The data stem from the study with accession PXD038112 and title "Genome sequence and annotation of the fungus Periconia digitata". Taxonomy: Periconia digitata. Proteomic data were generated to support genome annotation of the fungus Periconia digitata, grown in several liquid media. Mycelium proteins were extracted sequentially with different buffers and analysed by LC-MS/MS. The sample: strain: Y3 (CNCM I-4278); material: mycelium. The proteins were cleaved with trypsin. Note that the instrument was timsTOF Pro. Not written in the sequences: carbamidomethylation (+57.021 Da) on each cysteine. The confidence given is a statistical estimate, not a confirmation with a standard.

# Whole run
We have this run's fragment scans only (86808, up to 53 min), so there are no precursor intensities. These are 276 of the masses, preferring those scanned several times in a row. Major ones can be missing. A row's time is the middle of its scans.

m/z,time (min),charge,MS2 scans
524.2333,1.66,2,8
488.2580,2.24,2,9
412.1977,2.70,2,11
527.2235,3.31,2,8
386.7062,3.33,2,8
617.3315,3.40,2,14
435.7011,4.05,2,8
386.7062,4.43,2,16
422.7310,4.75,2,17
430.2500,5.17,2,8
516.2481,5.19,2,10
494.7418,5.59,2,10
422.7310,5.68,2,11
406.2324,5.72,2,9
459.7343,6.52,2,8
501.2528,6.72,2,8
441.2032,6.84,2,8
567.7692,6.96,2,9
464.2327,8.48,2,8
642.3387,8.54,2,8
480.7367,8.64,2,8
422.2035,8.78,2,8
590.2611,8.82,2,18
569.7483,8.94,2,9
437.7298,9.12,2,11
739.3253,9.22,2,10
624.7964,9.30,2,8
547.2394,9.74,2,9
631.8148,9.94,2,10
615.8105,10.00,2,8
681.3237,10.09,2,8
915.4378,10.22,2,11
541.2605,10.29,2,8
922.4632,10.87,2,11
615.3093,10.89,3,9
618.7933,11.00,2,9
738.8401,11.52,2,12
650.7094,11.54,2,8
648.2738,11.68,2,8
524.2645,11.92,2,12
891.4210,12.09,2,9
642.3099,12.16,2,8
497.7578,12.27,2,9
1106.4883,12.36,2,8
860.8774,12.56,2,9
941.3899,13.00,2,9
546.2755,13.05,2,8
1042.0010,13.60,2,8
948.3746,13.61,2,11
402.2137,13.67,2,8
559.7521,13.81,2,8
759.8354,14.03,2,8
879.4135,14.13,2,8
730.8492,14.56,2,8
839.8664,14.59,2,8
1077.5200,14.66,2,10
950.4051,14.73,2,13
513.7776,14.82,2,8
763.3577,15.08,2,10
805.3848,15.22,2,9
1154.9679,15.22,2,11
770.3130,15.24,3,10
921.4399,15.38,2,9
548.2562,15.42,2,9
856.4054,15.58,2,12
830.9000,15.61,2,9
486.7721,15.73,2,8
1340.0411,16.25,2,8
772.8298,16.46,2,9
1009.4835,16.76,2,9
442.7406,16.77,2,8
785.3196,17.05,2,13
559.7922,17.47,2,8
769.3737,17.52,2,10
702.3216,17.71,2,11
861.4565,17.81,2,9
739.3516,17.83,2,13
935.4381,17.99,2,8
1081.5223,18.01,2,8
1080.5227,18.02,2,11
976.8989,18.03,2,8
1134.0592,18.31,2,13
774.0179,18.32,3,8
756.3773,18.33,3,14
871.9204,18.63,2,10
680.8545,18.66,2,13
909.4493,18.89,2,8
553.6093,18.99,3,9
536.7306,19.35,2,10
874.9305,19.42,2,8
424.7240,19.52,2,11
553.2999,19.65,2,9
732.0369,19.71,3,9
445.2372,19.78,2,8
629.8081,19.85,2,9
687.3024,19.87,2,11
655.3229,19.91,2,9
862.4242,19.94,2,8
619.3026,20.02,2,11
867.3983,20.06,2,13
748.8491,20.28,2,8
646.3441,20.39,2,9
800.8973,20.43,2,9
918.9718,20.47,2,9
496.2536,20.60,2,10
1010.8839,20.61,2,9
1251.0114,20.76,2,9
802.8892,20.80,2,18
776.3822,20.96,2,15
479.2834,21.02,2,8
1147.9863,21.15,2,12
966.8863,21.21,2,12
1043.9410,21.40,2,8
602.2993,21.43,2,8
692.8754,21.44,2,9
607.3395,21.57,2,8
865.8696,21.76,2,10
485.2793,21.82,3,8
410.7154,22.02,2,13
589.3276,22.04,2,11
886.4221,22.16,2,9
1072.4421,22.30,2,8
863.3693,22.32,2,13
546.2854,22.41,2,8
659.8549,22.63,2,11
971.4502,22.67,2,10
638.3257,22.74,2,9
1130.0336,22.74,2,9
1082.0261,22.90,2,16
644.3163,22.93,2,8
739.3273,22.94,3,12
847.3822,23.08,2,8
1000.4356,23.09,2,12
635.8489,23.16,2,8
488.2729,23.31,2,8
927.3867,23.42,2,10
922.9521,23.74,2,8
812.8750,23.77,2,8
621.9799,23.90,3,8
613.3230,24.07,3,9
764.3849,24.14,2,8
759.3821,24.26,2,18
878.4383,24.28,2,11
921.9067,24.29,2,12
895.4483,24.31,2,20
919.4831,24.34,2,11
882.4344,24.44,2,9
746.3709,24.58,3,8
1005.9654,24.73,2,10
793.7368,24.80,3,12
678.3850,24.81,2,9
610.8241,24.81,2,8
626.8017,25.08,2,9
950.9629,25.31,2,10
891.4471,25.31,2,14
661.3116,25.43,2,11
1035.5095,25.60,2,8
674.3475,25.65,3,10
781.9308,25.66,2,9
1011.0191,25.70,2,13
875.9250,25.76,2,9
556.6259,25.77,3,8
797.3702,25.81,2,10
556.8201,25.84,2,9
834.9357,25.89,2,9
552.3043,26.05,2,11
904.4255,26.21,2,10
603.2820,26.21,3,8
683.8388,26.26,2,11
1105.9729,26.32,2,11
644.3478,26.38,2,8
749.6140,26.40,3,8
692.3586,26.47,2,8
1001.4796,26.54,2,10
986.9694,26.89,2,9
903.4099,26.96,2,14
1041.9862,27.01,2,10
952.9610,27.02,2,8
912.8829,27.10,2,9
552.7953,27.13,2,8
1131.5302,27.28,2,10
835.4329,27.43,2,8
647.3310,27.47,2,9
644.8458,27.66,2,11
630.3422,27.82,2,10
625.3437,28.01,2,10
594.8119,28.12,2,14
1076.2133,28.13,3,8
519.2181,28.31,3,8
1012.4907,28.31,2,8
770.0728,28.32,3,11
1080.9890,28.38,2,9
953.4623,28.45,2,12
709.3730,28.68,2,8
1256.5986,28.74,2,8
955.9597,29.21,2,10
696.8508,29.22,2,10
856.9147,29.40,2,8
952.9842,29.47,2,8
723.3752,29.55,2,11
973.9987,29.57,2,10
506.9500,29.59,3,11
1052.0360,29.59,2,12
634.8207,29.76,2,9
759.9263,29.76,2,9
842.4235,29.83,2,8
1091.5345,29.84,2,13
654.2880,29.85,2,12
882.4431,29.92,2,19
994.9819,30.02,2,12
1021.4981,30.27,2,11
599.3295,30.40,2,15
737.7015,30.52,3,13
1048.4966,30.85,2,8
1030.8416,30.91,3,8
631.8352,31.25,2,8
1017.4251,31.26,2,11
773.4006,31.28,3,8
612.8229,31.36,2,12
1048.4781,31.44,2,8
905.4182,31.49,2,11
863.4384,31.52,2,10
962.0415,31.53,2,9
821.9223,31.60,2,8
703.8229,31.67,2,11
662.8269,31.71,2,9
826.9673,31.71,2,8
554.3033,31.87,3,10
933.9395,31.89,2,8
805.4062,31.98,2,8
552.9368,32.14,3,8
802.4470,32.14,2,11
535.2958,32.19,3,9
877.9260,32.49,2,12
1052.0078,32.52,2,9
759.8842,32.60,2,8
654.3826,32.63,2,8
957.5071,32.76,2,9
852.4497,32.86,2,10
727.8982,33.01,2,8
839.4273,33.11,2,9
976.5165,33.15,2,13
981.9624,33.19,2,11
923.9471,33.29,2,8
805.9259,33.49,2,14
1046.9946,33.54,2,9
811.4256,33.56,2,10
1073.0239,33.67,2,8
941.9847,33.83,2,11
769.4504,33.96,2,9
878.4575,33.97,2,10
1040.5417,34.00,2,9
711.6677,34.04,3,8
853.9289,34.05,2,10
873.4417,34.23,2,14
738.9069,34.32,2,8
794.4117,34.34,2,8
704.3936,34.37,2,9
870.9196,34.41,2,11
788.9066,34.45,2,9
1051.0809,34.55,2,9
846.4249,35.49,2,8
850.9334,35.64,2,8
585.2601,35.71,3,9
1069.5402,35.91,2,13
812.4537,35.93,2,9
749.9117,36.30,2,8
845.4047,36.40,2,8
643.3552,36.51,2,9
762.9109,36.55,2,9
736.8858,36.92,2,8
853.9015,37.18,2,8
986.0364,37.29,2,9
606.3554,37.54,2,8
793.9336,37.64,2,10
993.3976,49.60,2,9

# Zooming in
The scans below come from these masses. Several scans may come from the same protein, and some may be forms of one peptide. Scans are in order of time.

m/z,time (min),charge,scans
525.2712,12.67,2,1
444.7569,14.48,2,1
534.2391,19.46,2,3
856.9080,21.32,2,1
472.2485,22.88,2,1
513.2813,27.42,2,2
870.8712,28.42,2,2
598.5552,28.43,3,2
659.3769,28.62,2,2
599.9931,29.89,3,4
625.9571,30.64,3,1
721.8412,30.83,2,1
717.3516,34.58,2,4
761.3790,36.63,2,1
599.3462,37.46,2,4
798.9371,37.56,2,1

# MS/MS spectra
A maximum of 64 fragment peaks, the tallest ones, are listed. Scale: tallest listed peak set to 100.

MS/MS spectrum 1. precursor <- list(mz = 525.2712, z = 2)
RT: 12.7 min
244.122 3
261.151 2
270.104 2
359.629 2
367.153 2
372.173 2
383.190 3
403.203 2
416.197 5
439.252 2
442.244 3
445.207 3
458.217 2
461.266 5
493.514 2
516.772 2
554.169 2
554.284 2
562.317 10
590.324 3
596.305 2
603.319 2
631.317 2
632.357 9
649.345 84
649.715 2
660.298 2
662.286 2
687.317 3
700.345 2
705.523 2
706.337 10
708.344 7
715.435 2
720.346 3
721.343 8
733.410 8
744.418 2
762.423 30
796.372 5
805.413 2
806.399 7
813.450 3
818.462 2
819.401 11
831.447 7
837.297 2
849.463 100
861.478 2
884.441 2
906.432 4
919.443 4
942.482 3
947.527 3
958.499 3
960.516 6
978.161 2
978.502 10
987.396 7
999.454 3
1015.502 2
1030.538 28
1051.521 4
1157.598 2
Peak annotations:
y8+ 849.463
y6+ 649.345
y7+ 762.423
y5+ 562.317
y9+ 978.502
y8-H2O+ 831.447
y9-H2O+ 960.516
y4+ 461.266
y2-NH3+ 244.122
b4-H2O+ 383.190
y7-H2O+ 744.418
b3-H2O+ 270.104
precursor-NH3++ 516.772
y2+ 261.151
Peptide: AESLSTSLNK (confidence 0.99)

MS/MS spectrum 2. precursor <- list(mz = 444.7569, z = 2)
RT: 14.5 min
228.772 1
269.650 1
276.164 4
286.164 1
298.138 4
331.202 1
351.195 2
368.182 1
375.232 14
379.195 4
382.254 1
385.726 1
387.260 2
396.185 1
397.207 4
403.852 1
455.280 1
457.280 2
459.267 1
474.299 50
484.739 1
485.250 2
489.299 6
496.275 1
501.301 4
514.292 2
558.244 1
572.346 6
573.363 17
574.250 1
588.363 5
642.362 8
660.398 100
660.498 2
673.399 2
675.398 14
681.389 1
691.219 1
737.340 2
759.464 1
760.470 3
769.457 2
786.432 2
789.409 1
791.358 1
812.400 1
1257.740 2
Peak annotations:
y6+ 660.398
y4+ 474.299
y5+ 573.363
y3+ 375.232
b4-H2O+ 397.207
b3-H2O+ 298.138
y2+ 276.164
b5-H2O+ 496.275
y7+ 759.464
Peptide: EVSVVVTR (confidence 0.99)

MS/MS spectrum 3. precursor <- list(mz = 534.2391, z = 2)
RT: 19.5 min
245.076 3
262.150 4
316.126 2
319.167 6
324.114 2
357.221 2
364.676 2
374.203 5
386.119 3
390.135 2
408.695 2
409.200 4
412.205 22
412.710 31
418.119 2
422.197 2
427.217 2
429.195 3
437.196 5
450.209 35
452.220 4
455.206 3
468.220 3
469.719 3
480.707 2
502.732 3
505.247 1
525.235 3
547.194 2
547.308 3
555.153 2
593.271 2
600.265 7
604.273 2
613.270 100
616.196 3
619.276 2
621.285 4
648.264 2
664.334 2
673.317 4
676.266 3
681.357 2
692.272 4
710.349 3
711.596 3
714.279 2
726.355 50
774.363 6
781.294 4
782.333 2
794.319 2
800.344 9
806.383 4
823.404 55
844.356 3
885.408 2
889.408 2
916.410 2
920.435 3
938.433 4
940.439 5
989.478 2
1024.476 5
Peak annotations:
y5+ 613.270
y7+ 823.404
y6+ 726.355
y4+ 450.209
y7++ 412.205
b5-H2O+ 600.265
y3+ 319.167
b4-H2O+ 437.196
int(PLY) 374.203
y2+ 262.150
y8+ 938.433
y7-NH3+ 806.383
b4+ 455.206
y8++ 469.719
b2+ 245.076
y8-H2O+ 920.435
precursor-H2O++ 525.235
b3-H2O+ 324.114
a4+ 427.217
Peptide: EDPLYMGSR (confidence 0.99)

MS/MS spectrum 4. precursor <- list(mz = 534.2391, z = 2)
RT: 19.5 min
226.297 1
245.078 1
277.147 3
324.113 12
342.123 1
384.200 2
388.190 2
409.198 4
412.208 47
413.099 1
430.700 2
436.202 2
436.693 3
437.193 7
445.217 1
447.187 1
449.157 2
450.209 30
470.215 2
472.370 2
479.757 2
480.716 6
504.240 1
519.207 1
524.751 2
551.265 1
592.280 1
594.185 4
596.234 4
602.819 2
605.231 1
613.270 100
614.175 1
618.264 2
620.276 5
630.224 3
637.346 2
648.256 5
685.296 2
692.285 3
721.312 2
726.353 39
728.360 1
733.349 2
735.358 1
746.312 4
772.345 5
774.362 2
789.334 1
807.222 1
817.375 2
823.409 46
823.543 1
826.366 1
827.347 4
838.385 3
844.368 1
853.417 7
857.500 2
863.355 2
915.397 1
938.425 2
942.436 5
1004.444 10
The same precursor as scan 3 and at about the same time. Recurring here: scan 3's b2+, y4+, y5+, y6+, y7+, y7++ and y8+.
Peak annotations:
y5+ 613.270
y7++ 412.208
y7+ 823.409
y6+ 726.353
y4+ 450.209
b3-H2O+ 324.113
b4-H2O+ 437.193
y5-NH3+ 596.234
b5+ 618.264
y8+ 938.425
b3+ 342.123
b2+ 245.078
Peptide: EDPLYMGSR (confidence 0.99)

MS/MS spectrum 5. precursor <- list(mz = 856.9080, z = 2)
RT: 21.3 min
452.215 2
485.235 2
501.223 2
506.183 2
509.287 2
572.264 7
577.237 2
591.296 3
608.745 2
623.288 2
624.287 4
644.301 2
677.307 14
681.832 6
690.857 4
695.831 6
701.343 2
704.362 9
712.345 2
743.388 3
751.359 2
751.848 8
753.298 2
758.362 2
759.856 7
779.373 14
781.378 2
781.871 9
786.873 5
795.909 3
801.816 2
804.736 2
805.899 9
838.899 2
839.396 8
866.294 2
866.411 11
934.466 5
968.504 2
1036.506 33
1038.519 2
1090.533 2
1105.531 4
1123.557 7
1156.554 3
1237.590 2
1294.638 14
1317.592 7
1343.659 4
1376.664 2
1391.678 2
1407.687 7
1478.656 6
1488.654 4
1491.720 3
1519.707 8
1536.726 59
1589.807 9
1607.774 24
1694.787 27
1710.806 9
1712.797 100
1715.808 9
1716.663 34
Peak annotations:
b16+ 1536.726
b11+ 1036.506
b17+ 1607.774
b14+ 1294.638
b8+ 779.373
y7+ 677.307
b9+ 866.411
b15++ 704.362
b16-NH3+ 1519.707
b16-H2O++ 759.856
b12+ 1123.557
b15+ 1407.687
y6-H2O+ 572.264
b15-NH3++ 695.831
y10+ 934.466
b12-H2O+ 1105.531
b13+ 1237.590
b6+ 623.288
y12+ 1090.533
Peptide: SHLNGNGVSGISNGLEAS (confidence 0.99)

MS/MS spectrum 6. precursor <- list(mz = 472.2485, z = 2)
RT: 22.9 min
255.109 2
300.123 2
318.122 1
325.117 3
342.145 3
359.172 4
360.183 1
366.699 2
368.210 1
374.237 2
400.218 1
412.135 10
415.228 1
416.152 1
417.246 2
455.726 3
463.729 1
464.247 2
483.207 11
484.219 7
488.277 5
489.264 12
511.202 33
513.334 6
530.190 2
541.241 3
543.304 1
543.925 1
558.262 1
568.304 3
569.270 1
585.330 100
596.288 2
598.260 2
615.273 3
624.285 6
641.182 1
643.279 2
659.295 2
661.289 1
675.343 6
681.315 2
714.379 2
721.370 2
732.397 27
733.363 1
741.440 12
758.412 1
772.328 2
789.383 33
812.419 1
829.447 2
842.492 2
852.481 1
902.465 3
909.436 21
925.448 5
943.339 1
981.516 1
Peak annotations:
y5+ 585.330
y6+ 732.397
y4+ 488.277
b3+ 359.172
b3-NH3+ 342.145
y5-NH3+ 568.304
y3+ 417.246
y6++ 366.699
y7+ 829.447
y6-H2O+ 714.379
y7-NH3+ 812.419
precursor-NH3++ 463.729
y3-NH3+ 400.218
y7++ 415.228
Peptide: NPFPALER (confidence 0.99)
Probably co-isolated: HCGGVIGGWDNLK/3 at m/z 471.56, with y3+ 374.237, b4+ 412.135, y4+ 489.264, b5+ 511.202, b6+ 624.285, y5+ 675.343, y7+ 789.383, y8+ 902.465

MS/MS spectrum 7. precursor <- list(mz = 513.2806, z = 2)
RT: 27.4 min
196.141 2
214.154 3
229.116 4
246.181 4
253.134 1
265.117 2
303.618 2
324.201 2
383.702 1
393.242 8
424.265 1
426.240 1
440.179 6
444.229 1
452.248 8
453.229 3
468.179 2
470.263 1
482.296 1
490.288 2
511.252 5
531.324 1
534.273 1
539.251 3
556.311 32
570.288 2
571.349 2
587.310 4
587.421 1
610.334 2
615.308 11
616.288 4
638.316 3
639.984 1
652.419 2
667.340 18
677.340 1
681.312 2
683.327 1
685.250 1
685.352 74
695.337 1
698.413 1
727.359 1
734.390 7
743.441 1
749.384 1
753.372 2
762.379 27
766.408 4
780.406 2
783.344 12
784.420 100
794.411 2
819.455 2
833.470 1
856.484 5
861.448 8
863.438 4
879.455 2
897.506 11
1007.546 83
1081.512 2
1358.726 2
Peak annotations:
y6+ 784.420
y5+ 685.352
y4+ 556.311
b6-H2O+ 762.379
y5-H2O+ 667.340
y7+ 897.506
b5-H2O+ 615.308
b4-H2O+ 452.248
b7-H2O+ 861.448
y3+ 393.242
int(EYF) 440.179
b5-NH3+ 616.288
y2+ 246.181
y6-H2O+ 766.408
int(VE) 229.116
b4-NH3+ 453.229
int(VEYF) 539.251
a2+ 214.154
b7+ 879.455
b4+ 470.263
Peptide: QIVEYFVK (confidence 0.99)

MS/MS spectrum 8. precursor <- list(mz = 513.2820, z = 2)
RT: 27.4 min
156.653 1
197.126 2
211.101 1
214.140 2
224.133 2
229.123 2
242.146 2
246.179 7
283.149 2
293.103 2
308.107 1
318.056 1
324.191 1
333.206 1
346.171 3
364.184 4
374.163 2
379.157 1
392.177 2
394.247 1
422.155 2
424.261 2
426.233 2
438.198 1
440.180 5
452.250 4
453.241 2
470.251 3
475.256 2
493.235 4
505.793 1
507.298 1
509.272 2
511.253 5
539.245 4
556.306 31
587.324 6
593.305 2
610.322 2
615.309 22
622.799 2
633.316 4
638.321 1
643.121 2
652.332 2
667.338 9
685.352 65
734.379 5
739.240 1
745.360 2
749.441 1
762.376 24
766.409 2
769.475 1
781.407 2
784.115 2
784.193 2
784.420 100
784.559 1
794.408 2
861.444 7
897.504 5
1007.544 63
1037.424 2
Same precursor as scan 7 and at about the same time. Shared peaks include that scan's b4+, y2+, y4+, y5+, y6+ and y7+.
Peak annotations:
y6+ 784.420
y5+ 685.352
y4+ 556.306
b6-H2O+ 762.376
b5-H2O+ 615.309
y5-H2O+ 667.338
b7-H2O+ 861.444
y2+ 246.179
y7+ 897.504
int(EYF) 440.180
int(VEYF) 539.245
b4-H2O+ 452.250
b5+ 633.316
b4+ 470.251
int(VEY) 392.177
b2-H2O+ 224.133
b4-NH3+ 453.241
y6-H2O+ 766.409
b2+ 242.146
b3-NH3+ 324.191
Peptide: QIVEYFVK (confidence 0.99)

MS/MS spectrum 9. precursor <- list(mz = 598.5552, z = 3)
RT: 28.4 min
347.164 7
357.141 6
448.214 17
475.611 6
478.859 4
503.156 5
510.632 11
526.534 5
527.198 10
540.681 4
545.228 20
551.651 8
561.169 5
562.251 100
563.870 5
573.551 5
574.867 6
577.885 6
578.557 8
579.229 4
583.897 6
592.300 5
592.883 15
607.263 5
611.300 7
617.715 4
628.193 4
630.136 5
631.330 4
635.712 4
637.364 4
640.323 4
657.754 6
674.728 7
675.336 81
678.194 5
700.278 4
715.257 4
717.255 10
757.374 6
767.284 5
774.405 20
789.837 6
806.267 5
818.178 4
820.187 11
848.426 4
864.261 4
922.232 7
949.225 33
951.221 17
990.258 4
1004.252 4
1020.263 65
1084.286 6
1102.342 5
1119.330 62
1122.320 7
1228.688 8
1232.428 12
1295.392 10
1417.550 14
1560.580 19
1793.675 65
Peak annotations:
y5+ 562.251
y6+ 675.336
b8+ 1020.263
b9+ 1119.330
b7+ 949.225
y7+ 774.405
y5-NH3+ 545.228
y13-NH3+ 1560.580
y4+ 448.214
precursor-NH3+++ 592.883
y12+ 1417.550
b10+ 1232.428
b6+ 820.187
y3+ 347.164
y7-NH3+ 757.374
y13+++ 526.534
y12-H2O++ 700.278
Peptide: SECNFEEAVLNTDGR with an iron(III) ion in place of three protons (+52.911 Da); the site is not settled (confidence 0.90)

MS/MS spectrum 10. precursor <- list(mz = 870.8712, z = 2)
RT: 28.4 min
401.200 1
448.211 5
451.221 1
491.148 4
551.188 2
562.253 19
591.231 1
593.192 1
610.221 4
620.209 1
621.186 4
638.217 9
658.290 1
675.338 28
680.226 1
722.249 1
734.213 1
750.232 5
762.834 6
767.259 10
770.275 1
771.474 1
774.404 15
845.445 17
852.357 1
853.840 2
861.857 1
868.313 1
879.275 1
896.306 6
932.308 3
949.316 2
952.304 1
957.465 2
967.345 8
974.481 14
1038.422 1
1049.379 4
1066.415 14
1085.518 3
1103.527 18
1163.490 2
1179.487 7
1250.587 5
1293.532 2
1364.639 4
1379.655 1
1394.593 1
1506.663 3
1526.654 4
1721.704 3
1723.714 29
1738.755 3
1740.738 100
Compared with scan 9, the neutral mass is about 52.92 Da lighter. The peaks in common include that scan's y4+, y5+, y6+ and y7+. Moved by the same mass: scan 9's b6+ to 767.259, b7+ to 896.306, b8+ to 967.345, b9+ to 1066.415, b10+ to 1179.487.
Peak annotations:
precursor+ 1740.738
y6+ 675.338
y5+ 562.253
y10+ 1103.527
y8+ 845.445
y7+ 774.404
y9+ 974.481
b9+ 1066.415
b6+ 767.259
b5+ 638.217
b8+ 967.345
b10+ 1179.487
b7+ 896.306
y13++ 762.834
y11+ 1250.587
b6-NH3+ 750.232
y4+ 448.211
b9-NH3+ 1049.379
b4+ 491.148
a5+ 610.221
y12+ 1364.639
b5-NH3+ 621.186
y13-H2O+ 1506.663
y10-H2O+ 1085.518
b8-H2O+ 949.316
int(ECNF) 551.188
y9-NH3+ 957.465
b11+ 1293.532
b12+ 1394.593
b5-H2O+ 620.209
precursor-H2O++ 861.857
b7-NH3+ 879.275
a7+ 868.313
Peptide: SECNFEEAVLNTDGR (confidence 0.99)

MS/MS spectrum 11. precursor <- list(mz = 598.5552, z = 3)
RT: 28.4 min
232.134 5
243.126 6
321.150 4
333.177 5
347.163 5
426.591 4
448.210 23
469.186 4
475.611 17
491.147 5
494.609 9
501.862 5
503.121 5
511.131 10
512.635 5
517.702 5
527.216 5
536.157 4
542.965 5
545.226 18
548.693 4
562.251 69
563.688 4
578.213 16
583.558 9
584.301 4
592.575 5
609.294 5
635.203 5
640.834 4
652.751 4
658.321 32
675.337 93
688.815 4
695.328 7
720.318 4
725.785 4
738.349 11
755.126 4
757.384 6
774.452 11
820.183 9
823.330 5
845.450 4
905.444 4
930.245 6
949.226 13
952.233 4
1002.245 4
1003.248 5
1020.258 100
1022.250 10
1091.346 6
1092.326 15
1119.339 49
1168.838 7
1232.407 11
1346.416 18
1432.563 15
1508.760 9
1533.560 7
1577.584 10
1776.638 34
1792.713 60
The same precursor as scan 9 and at about the same time. The peaks in common include that scan's b7+, b8+, b9+, b10+, y3+, y4+, y5+ and y6+.
Peak annotations:
b8+ 1020.258
y6+ 675.337
y5+ 562.251
b9+ 1119.339
y6-NH3+ 658.321
y4+ 448.210
y5-NH3+ 545.226
b7+ 949.226
b10+ 1232.407
y13+ 1577.584
b6+ 820.183
y7-NH3+ 757.384
y3+ 347.163
b8-NH3+ 1003.248
b4+ 491.147
b8-H2O+ 1002.245
y8+ 845.450
Peptide: SECNFEEAVLNTDGR and an iron(III) ion in place of three protons (+52.911 Da), position not fixed by the fragments (confidence 0.90)

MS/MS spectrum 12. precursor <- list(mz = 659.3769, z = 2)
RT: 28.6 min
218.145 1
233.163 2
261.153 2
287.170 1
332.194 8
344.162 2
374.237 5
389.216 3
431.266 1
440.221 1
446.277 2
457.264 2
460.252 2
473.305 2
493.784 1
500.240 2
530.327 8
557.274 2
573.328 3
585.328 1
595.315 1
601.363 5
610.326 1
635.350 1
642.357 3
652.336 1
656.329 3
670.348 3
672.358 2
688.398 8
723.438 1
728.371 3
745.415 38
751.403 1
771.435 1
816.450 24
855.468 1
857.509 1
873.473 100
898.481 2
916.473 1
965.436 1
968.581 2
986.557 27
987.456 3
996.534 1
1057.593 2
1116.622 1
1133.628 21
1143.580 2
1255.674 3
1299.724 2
Peak annotations:
y11+ 873.473
y9+ 745.415
y12+ 986.557
y10+ 816.450
y13+ 1133.628
y8+ 688.398
y6+ 530.327
b3+ 332.194
y7+ 601.363
y4+ 374.237
int(FLGA) 389.216
y5+ 473.305
int(IFLG) 431.266
y11-H2O+ 855.468
y12++ 493.784
Peptide: AIFLGAGSAGVGVAK (confidence 0.99)

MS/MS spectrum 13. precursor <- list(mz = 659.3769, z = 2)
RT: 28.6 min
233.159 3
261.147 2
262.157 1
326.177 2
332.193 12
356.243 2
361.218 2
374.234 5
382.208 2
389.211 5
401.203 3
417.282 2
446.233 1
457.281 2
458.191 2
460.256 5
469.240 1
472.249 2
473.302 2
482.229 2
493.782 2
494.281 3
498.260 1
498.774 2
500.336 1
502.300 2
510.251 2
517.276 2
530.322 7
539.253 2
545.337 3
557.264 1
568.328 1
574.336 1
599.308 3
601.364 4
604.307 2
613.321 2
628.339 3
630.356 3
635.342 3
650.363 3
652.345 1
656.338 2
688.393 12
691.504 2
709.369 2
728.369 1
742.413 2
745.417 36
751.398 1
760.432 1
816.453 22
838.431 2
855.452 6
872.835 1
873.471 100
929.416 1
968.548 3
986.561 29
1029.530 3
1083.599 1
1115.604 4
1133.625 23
Same precursor as scan 12 and at about the same time. Recurring here: scan 12's y7+, y8+, y9+, y10+, y11+, y12+, y12++ and y13+.
Peak annotations:
y11+ 873.471
y9+ 745.417
y12+ 986.561
y13+ 1133.625
y10+ 816.453
b3+ 332.193
y8+ 688.393
y6+ 530.322
y11-H2O+ 855.452
y4+ 374.234
y13-H2O+ 1115.604
y7+ 601.364
y12-H2O+ 968.548
precursor-H2O++ 650.363
b7+ 630.356
b5+ 502.300
y5+ 473.302
y12++ 493.782
Peptide: AIFLGAGSAGVGVAK (confidence 0.99)

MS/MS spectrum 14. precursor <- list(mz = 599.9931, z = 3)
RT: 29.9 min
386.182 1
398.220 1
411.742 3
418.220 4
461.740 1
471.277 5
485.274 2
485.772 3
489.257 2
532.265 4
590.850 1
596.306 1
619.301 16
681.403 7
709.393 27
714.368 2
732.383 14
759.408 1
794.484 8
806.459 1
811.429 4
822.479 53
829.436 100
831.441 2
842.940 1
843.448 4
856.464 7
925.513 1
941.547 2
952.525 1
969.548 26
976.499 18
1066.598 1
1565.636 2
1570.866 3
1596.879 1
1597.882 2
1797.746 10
Peak annotations:
y8+ 829.436
b7+ 822.479
b6+ 709.393
b8+ 969.548
y9+ 976.499
y6+ 619.301
y7+ 732.383
a7+ 794.484
a6+ 681.403
y5+ 532.265
y8-H2O+ 811.429
y4+ 418.220
b7++ 411.742
y14+ 1570.866
y7-H2O+ 714.368
a8+ 941.547
b8++ 485.274
b5+ 596.306
y15++ 842.940
b9+ 1066.598
b8-NH3+ 952.525
Peptide: LNDRPIIFPLSNPSSK (confidence 0.99)

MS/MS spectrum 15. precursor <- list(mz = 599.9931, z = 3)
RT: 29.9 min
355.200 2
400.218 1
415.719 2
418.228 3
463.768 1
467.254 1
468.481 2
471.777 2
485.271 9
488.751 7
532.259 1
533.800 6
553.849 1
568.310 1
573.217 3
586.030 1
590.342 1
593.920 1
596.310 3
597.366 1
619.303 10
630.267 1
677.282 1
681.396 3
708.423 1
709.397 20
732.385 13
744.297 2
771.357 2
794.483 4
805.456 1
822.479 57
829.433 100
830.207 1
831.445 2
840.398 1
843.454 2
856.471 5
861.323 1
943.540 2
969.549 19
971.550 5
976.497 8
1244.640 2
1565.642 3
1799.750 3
The same precursor as scan 14 and at about the same time. Recurring here: scan 14's b8+, b8++, y4+, y5+, y6+, y7+, y8+ and y9+.
Peak annotations:
y8+ 829.433
b7+ 822.479
b6+ 709.397
b8+ 969.549
y7+ 732.385
y6+ 619.303
b8++ 485.271
y9+ 976.497
y9++ 488.751
b9++ 533.800
a7+ 794.483
y4+ 418.228
b5+ 596.310
a6+ 681.396
b6++ 355.200
y5+ 532.259
b7-NH3+ 805.456
b10++ 590.342
y4-H2O+ 400.218
Peptide: LNDRPIIFPLSNPSSK (confidence 0.90)

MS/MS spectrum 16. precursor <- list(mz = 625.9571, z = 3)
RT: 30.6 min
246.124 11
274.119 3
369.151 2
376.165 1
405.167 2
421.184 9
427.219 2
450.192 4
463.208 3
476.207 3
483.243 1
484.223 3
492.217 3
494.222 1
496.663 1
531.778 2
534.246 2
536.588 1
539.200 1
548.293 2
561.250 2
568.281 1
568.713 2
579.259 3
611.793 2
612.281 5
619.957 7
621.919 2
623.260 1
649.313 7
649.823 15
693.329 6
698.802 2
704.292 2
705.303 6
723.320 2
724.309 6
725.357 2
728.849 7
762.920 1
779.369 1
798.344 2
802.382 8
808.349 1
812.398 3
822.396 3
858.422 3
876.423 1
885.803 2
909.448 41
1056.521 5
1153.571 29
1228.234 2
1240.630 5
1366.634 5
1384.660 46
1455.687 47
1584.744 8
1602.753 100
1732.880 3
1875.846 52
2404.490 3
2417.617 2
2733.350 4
Peak annotations:
y15+ 1602.753
y14+ 1455.687
y13+ 1384.660
y8+ 909.448
y10+ 1153.571
a2+ 246.124
b3+ 421.184
y15-H2O+ 1584.744
y12++ 649.313
precursor-H2O+++ 619.957
b7-H2O+ 705.303
y5+ 612.281
y9+ 1056.521
y11+ 1240.630
y13-H2O+ 1366.634
y7+ 812.398
b2+ 274.119
b4+ 492.217
y16++ 858.422
b5+ 579.259
y6+ 725.357
b7+ 723.320
int(PSLE) 427.219
b5-H2O+ 561.250
y11-H2O++ 611.793
y10-H2O++ 568.281
y4+ 483.243
Peptide: CLFASGSPFPSLEHNGR (confidence 0.99)

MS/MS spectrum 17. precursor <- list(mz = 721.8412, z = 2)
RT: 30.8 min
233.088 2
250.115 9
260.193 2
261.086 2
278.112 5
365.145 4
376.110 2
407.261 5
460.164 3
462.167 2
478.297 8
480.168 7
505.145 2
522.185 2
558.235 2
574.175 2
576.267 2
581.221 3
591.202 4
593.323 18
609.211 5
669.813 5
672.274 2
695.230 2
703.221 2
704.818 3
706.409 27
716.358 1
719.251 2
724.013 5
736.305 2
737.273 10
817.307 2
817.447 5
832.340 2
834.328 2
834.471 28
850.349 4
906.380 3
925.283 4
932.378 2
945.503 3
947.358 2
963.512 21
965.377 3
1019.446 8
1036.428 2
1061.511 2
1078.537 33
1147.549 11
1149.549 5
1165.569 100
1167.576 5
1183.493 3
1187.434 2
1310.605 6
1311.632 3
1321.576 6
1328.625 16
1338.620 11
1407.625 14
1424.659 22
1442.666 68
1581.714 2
Peak annotations:
y10+ 1165.569
precursor+ 1442.666
y9+ 1078.537
y7+ 834.471
y6+ 706.409
y8+ 963.512
y5+ 593.323
y11+ 1328.625
y10-H2O+ 1147.549
b6+ 737.273
a2+ 250.115
y4+ 478.297
b4+ 480.168
y11-H2O+ 1310.605
b2+ 278.112
y7-NH3+ 817.447
b5+ 609.211
y3+ 407.261
b5-H2O+ 591.202
b3+ 365.145
b7+ 850.349
y11-NH3+ 1311.632
b10+ 1183.493
a5+ 581.221
b8+ 965.377
int(SDEQ) 460.164
y8-H2O+ 945.503
b6-H2O+ 719.251
b2-NH3+ 261.086
b4-H2O+ 462.167
b7-H2O+ 832.340
y9-NH3+ 1061.511
y2+ 260.193
b8-H2O+ 947.358
b9+ 1036.428
Peptide: NYSDEQLDAFIK (confidence 0.99)

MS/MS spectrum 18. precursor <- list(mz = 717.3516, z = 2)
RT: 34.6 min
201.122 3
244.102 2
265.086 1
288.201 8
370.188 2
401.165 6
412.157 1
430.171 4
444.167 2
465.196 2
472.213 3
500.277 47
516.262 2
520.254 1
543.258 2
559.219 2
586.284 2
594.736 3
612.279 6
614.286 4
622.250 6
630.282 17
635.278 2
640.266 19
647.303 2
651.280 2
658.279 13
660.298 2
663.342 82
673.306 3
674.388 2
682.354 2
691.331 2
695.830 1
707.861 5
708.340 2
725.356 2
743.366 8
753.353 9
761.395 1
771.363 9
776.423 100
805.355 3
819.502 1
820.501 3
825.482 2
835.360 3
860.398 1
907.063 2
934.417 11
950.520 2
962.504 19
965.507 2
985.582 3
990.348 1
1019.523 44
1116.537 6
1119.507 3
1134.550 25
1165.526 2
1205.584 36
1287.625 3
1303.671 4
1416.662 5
Peak annotations:
y6+ 776.423
y5+ 663.342
y4+ 500.277
y8+ 1019.523
y10+ 1205.584
y9+ 1134.550
y7+ 962.504
b6-H2O+ 640.266
a6+ 630.282
b6+ 658.279
b8+ 934.417
b7-H2O+ 753.353
b7+ 771.363
a7+ 743.366
y2+ 288.201
y9-H2O+ 1116.537
int(ADGW) 430.171
y11-NH3+ 1287.625
a2+ 201.122
int(DGWL) 472.213
precursor-H2O++ 708.340
int(GWLY) 520.254
Peptide: EVADGWLYPDIR (confidence 0.99)

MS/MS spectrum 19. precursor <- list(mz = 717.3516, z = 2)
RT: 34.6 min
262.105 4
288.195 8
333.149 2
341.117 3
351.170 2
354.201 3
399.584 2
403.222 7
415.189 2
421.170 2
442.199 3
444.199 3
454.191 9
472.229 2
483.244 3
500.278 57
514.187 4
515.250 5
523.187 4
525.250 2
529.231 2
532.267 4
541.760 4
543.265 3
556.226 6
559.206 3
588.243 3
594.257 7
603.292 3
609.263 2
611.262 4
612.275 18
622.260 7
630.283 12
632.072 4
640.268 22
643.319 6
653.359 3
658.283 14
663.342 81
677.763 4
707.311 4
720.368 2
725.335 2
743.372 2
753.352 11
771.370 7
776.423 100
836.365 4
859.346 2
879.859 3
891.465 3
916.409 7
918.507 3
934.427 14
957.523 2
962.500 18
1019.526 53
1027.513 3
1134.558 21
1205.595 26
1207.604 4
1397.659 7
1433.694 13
Same precursor as scan 18 and at about the same time. The peaks in common include scan 18's b8+, y4+, y5+, y6+, y7+, y8+, y9+ and y10+.
Peak annotations:
y6+ 776.423
y5+ 663.342
y4+ 500.278
y8+ 1019.526
y10+ 1205.595
b6-H2O+ 640.268
y9+ 1134.558
y7+ 962.500
b8+ 934.427
b6+ 658.283
precursor+ 1433.694
a6+ 630.283
b7-H2O+ 753.352
b5-H2O+ 454.191
b8-H2O+ 916.409
y3+ 403.222
b7+ 771.370
y10++ 603.292
b4+ 415.189
a7+ 743.372
Peptide: EVADGWLYPDIR (confidence 0.99)

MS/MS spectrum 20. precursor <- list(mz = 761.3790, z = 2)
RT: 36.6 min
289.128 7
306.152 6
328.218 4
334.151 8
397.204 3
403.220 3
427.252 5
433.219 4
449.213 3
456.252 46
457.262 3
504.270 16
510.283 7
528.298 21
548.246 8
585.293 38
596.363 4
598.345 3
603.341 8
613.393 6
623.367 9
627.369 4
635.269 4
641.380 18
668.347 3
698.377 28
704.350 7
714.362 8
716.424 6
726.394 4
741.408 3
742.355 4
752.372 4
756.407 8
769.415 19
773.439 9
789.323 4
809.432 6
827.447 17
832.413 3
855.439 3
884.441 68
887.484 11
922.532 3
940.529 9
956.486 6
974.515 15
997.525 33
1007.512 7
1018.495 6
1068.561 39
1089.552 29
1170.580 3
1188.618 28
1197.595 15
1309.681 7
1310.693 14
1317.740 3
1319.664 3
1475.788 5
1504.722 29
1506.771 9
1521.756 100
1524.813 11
Peak annotations:
precursor+ 1521.756
y10+ 1089.552
y11+ 1188.618
y4+ 504.270
y9+ 974.515
y8+ 887.484
y7+ 773.439
y5+ 603.341
b2+ 334.151
y7-NH3+ 756.407
b4+ 548.246
y6+ 716.424
b9+ 1018.495
a2+ 306.152
b5+ 635.269
b7-NH3+ 789.323
b3+ 433.219
precursor-H2O++ 752.372
y12++ 668.347
y11-H2O+ 1170.580
y3+ 403.220
Peptide: WFVDSNGLVTLDR (confidence 0.99)

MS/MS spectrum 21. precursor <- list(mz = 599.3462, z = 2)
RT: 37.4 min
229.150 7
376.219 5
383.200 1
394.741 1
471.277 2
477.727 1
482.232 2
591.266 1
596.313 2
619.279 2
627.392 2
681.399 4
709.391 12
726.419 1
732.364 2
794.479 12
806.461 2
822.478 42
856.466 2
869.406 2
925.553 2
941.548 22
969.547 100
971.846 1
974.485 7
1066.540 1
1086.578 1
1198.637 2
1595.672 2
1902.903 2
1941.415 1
Against scan 14, the neutral mass is about 600.28 Da lighter. Shared peaks include scan 14's b5+, b6+, b7+ and b8+. Moved by the same mass: scan 14's y8+ to 229.150 (y2+ here), y9+ to 376.219 (y3+ here).
Peak annotations:
b8+ 969.547
b7+ 822.478
a8+ 941.548
a7+ 794.479
b6+ 709.391
y2+ 229.150
y3+ 376.219
a6+ 681.399
b4-NH3+ 482.232
b5+ 596.313
Peptide: LNDRPIIFPL (confidence 0.80); alternatively another sequence or form (confidence 0.20)

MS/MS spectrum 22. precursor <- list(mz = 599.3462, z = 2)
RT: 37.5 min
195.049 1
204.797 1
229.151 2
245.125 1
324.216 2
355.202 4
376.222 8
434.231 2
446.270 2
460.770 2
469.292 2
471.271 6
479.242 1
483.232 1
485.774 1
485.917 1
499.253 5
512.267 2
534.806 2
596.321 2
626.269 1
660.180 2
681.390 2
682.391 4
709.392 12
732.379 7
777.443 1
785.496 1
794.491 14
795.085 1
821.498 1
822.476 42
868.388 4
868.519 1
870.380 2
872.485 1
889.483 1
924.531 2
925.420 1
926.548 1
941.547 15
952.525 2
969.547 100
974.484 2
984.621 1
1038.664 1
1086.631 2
Against scan 14, this peptide measures about 600.28 Da lighter. The peaks in common include that scan's b6+, b7+ and b8+. Moved by the same mass: that scan's y8+ to 229.151 (y2+ here), y9+ to 376.222 (y3+ here).
Peak annotations:
b8+ 969.547
b7+ 822.476
a8+ 941.547
b6+ 709.392
y3+ 376.222
b4+ 499.253
b6++ 355.202
b5+ 596.321
y2+ 229.151
b8-NH3+ 952.525
int(FP) 245.125
Peptide: LNDRPIIFPL (confidence 0.98)

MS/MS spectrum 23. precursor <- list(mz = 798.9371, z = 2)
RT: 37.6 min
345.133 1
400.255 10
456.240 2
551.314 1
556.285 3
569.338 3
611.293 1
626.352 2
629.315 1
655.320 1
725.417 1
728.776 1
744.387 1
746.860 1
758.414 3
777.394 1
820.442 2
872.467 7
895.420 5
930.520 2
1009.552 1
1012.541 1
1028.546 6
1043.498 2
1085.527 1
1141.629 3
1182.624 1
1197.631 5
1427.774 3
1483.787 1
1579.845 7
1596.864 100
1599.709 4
Peak annotations:
precursor+ 1596.864
y4+ 400.255
y9+ 872.467
y11+ 1028.546
b13+ 1197.631
y12+ 1141.629
b6+ 569.338
y8+ 758.414
b5+ 456.240
b7+ 626.352
b8+ 725.417
y16+ 1483.787
b6-H2O+ 551.314
Peptide: LGLGDLGVNGMGIPVGK (confidence 0.90)

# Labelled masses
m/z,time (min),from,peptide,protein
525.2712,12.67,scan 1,AESLSTSLNK,Malic enzyme (A0A9W4UGG4)
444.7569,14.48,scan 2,EVSVVVTR,Malic enzyme (A0A9W4UGG4)
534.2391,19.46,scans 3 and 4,EDPLYMGSR,Malic enzyme (A0A9W4UGG4)
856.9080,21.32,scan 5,SHLNGNGVSGISNGLEAS,Malic enzyme (A0A9W4UGG4)
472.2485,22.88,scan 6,NPFPALER,Malic enzyme (A0A9W4UGG4)
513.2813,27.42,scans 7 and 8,QIVEYFVK,Malic enzyme (A0A9W4UGG4)
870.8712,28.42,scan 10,SECNFEEAVLNTDGR,Malic enzyme (A0A9W4UGG4)
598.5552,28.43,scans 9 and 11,SECNFEEAVLNTDGR with an iron(III) ion in place of three protons (+52.911 Da); the site is not settled,Malic enzyme (A0A9W4UGG4)
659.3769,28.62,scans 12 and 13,AIFLGAGSAGVGVAK,Malic enzyme (A0A9W4UGG4)
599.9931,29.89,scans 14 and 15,LNDRPIIFPLSNPSSK,Malic enzyme (A0A9W4UGG4)
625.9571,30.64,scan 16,CLFASGSPFPSLEHNGR,Malic enzyme (A0A9W4UGG4)
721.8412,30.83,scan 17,NYSDEQLDAFIK,Malic enzyme (A0A9W4UGG4)
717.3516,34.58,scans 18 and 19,EVADGWLYPDIR,Malic enzyme (A0A9W4UGG4)
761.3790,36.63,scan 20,WFVDSNGLVTLDR,Malic enzyme (A0A9W4UGG4)
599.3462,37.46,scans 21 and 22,LNDRPIIFPL,Malic enzyme (A0A9W4UGG4)
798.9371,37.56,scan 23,LGLGDLGVNGMGIPVGK,Malic enzyme (A0A9W4UGG4)

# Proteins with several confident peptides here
- Scans 1, 2, 3, 4, 5, 6, 7, 8, 9, 10, 11, 12, 13, 14, 15, 16, 17, 18, 19, 20, 22 and 23: 15 peptides of Malic enzyme (PDIGIT_LOCUS8353, A0A9W4UGG4). These scans cover residues 191-207, 238-246, 282-289, 328-350, 363-375, 432-479, 516-525, 527-538, 542-549, 568-579 and 601-618 of its 620 residues. Scan 21 may belong here too.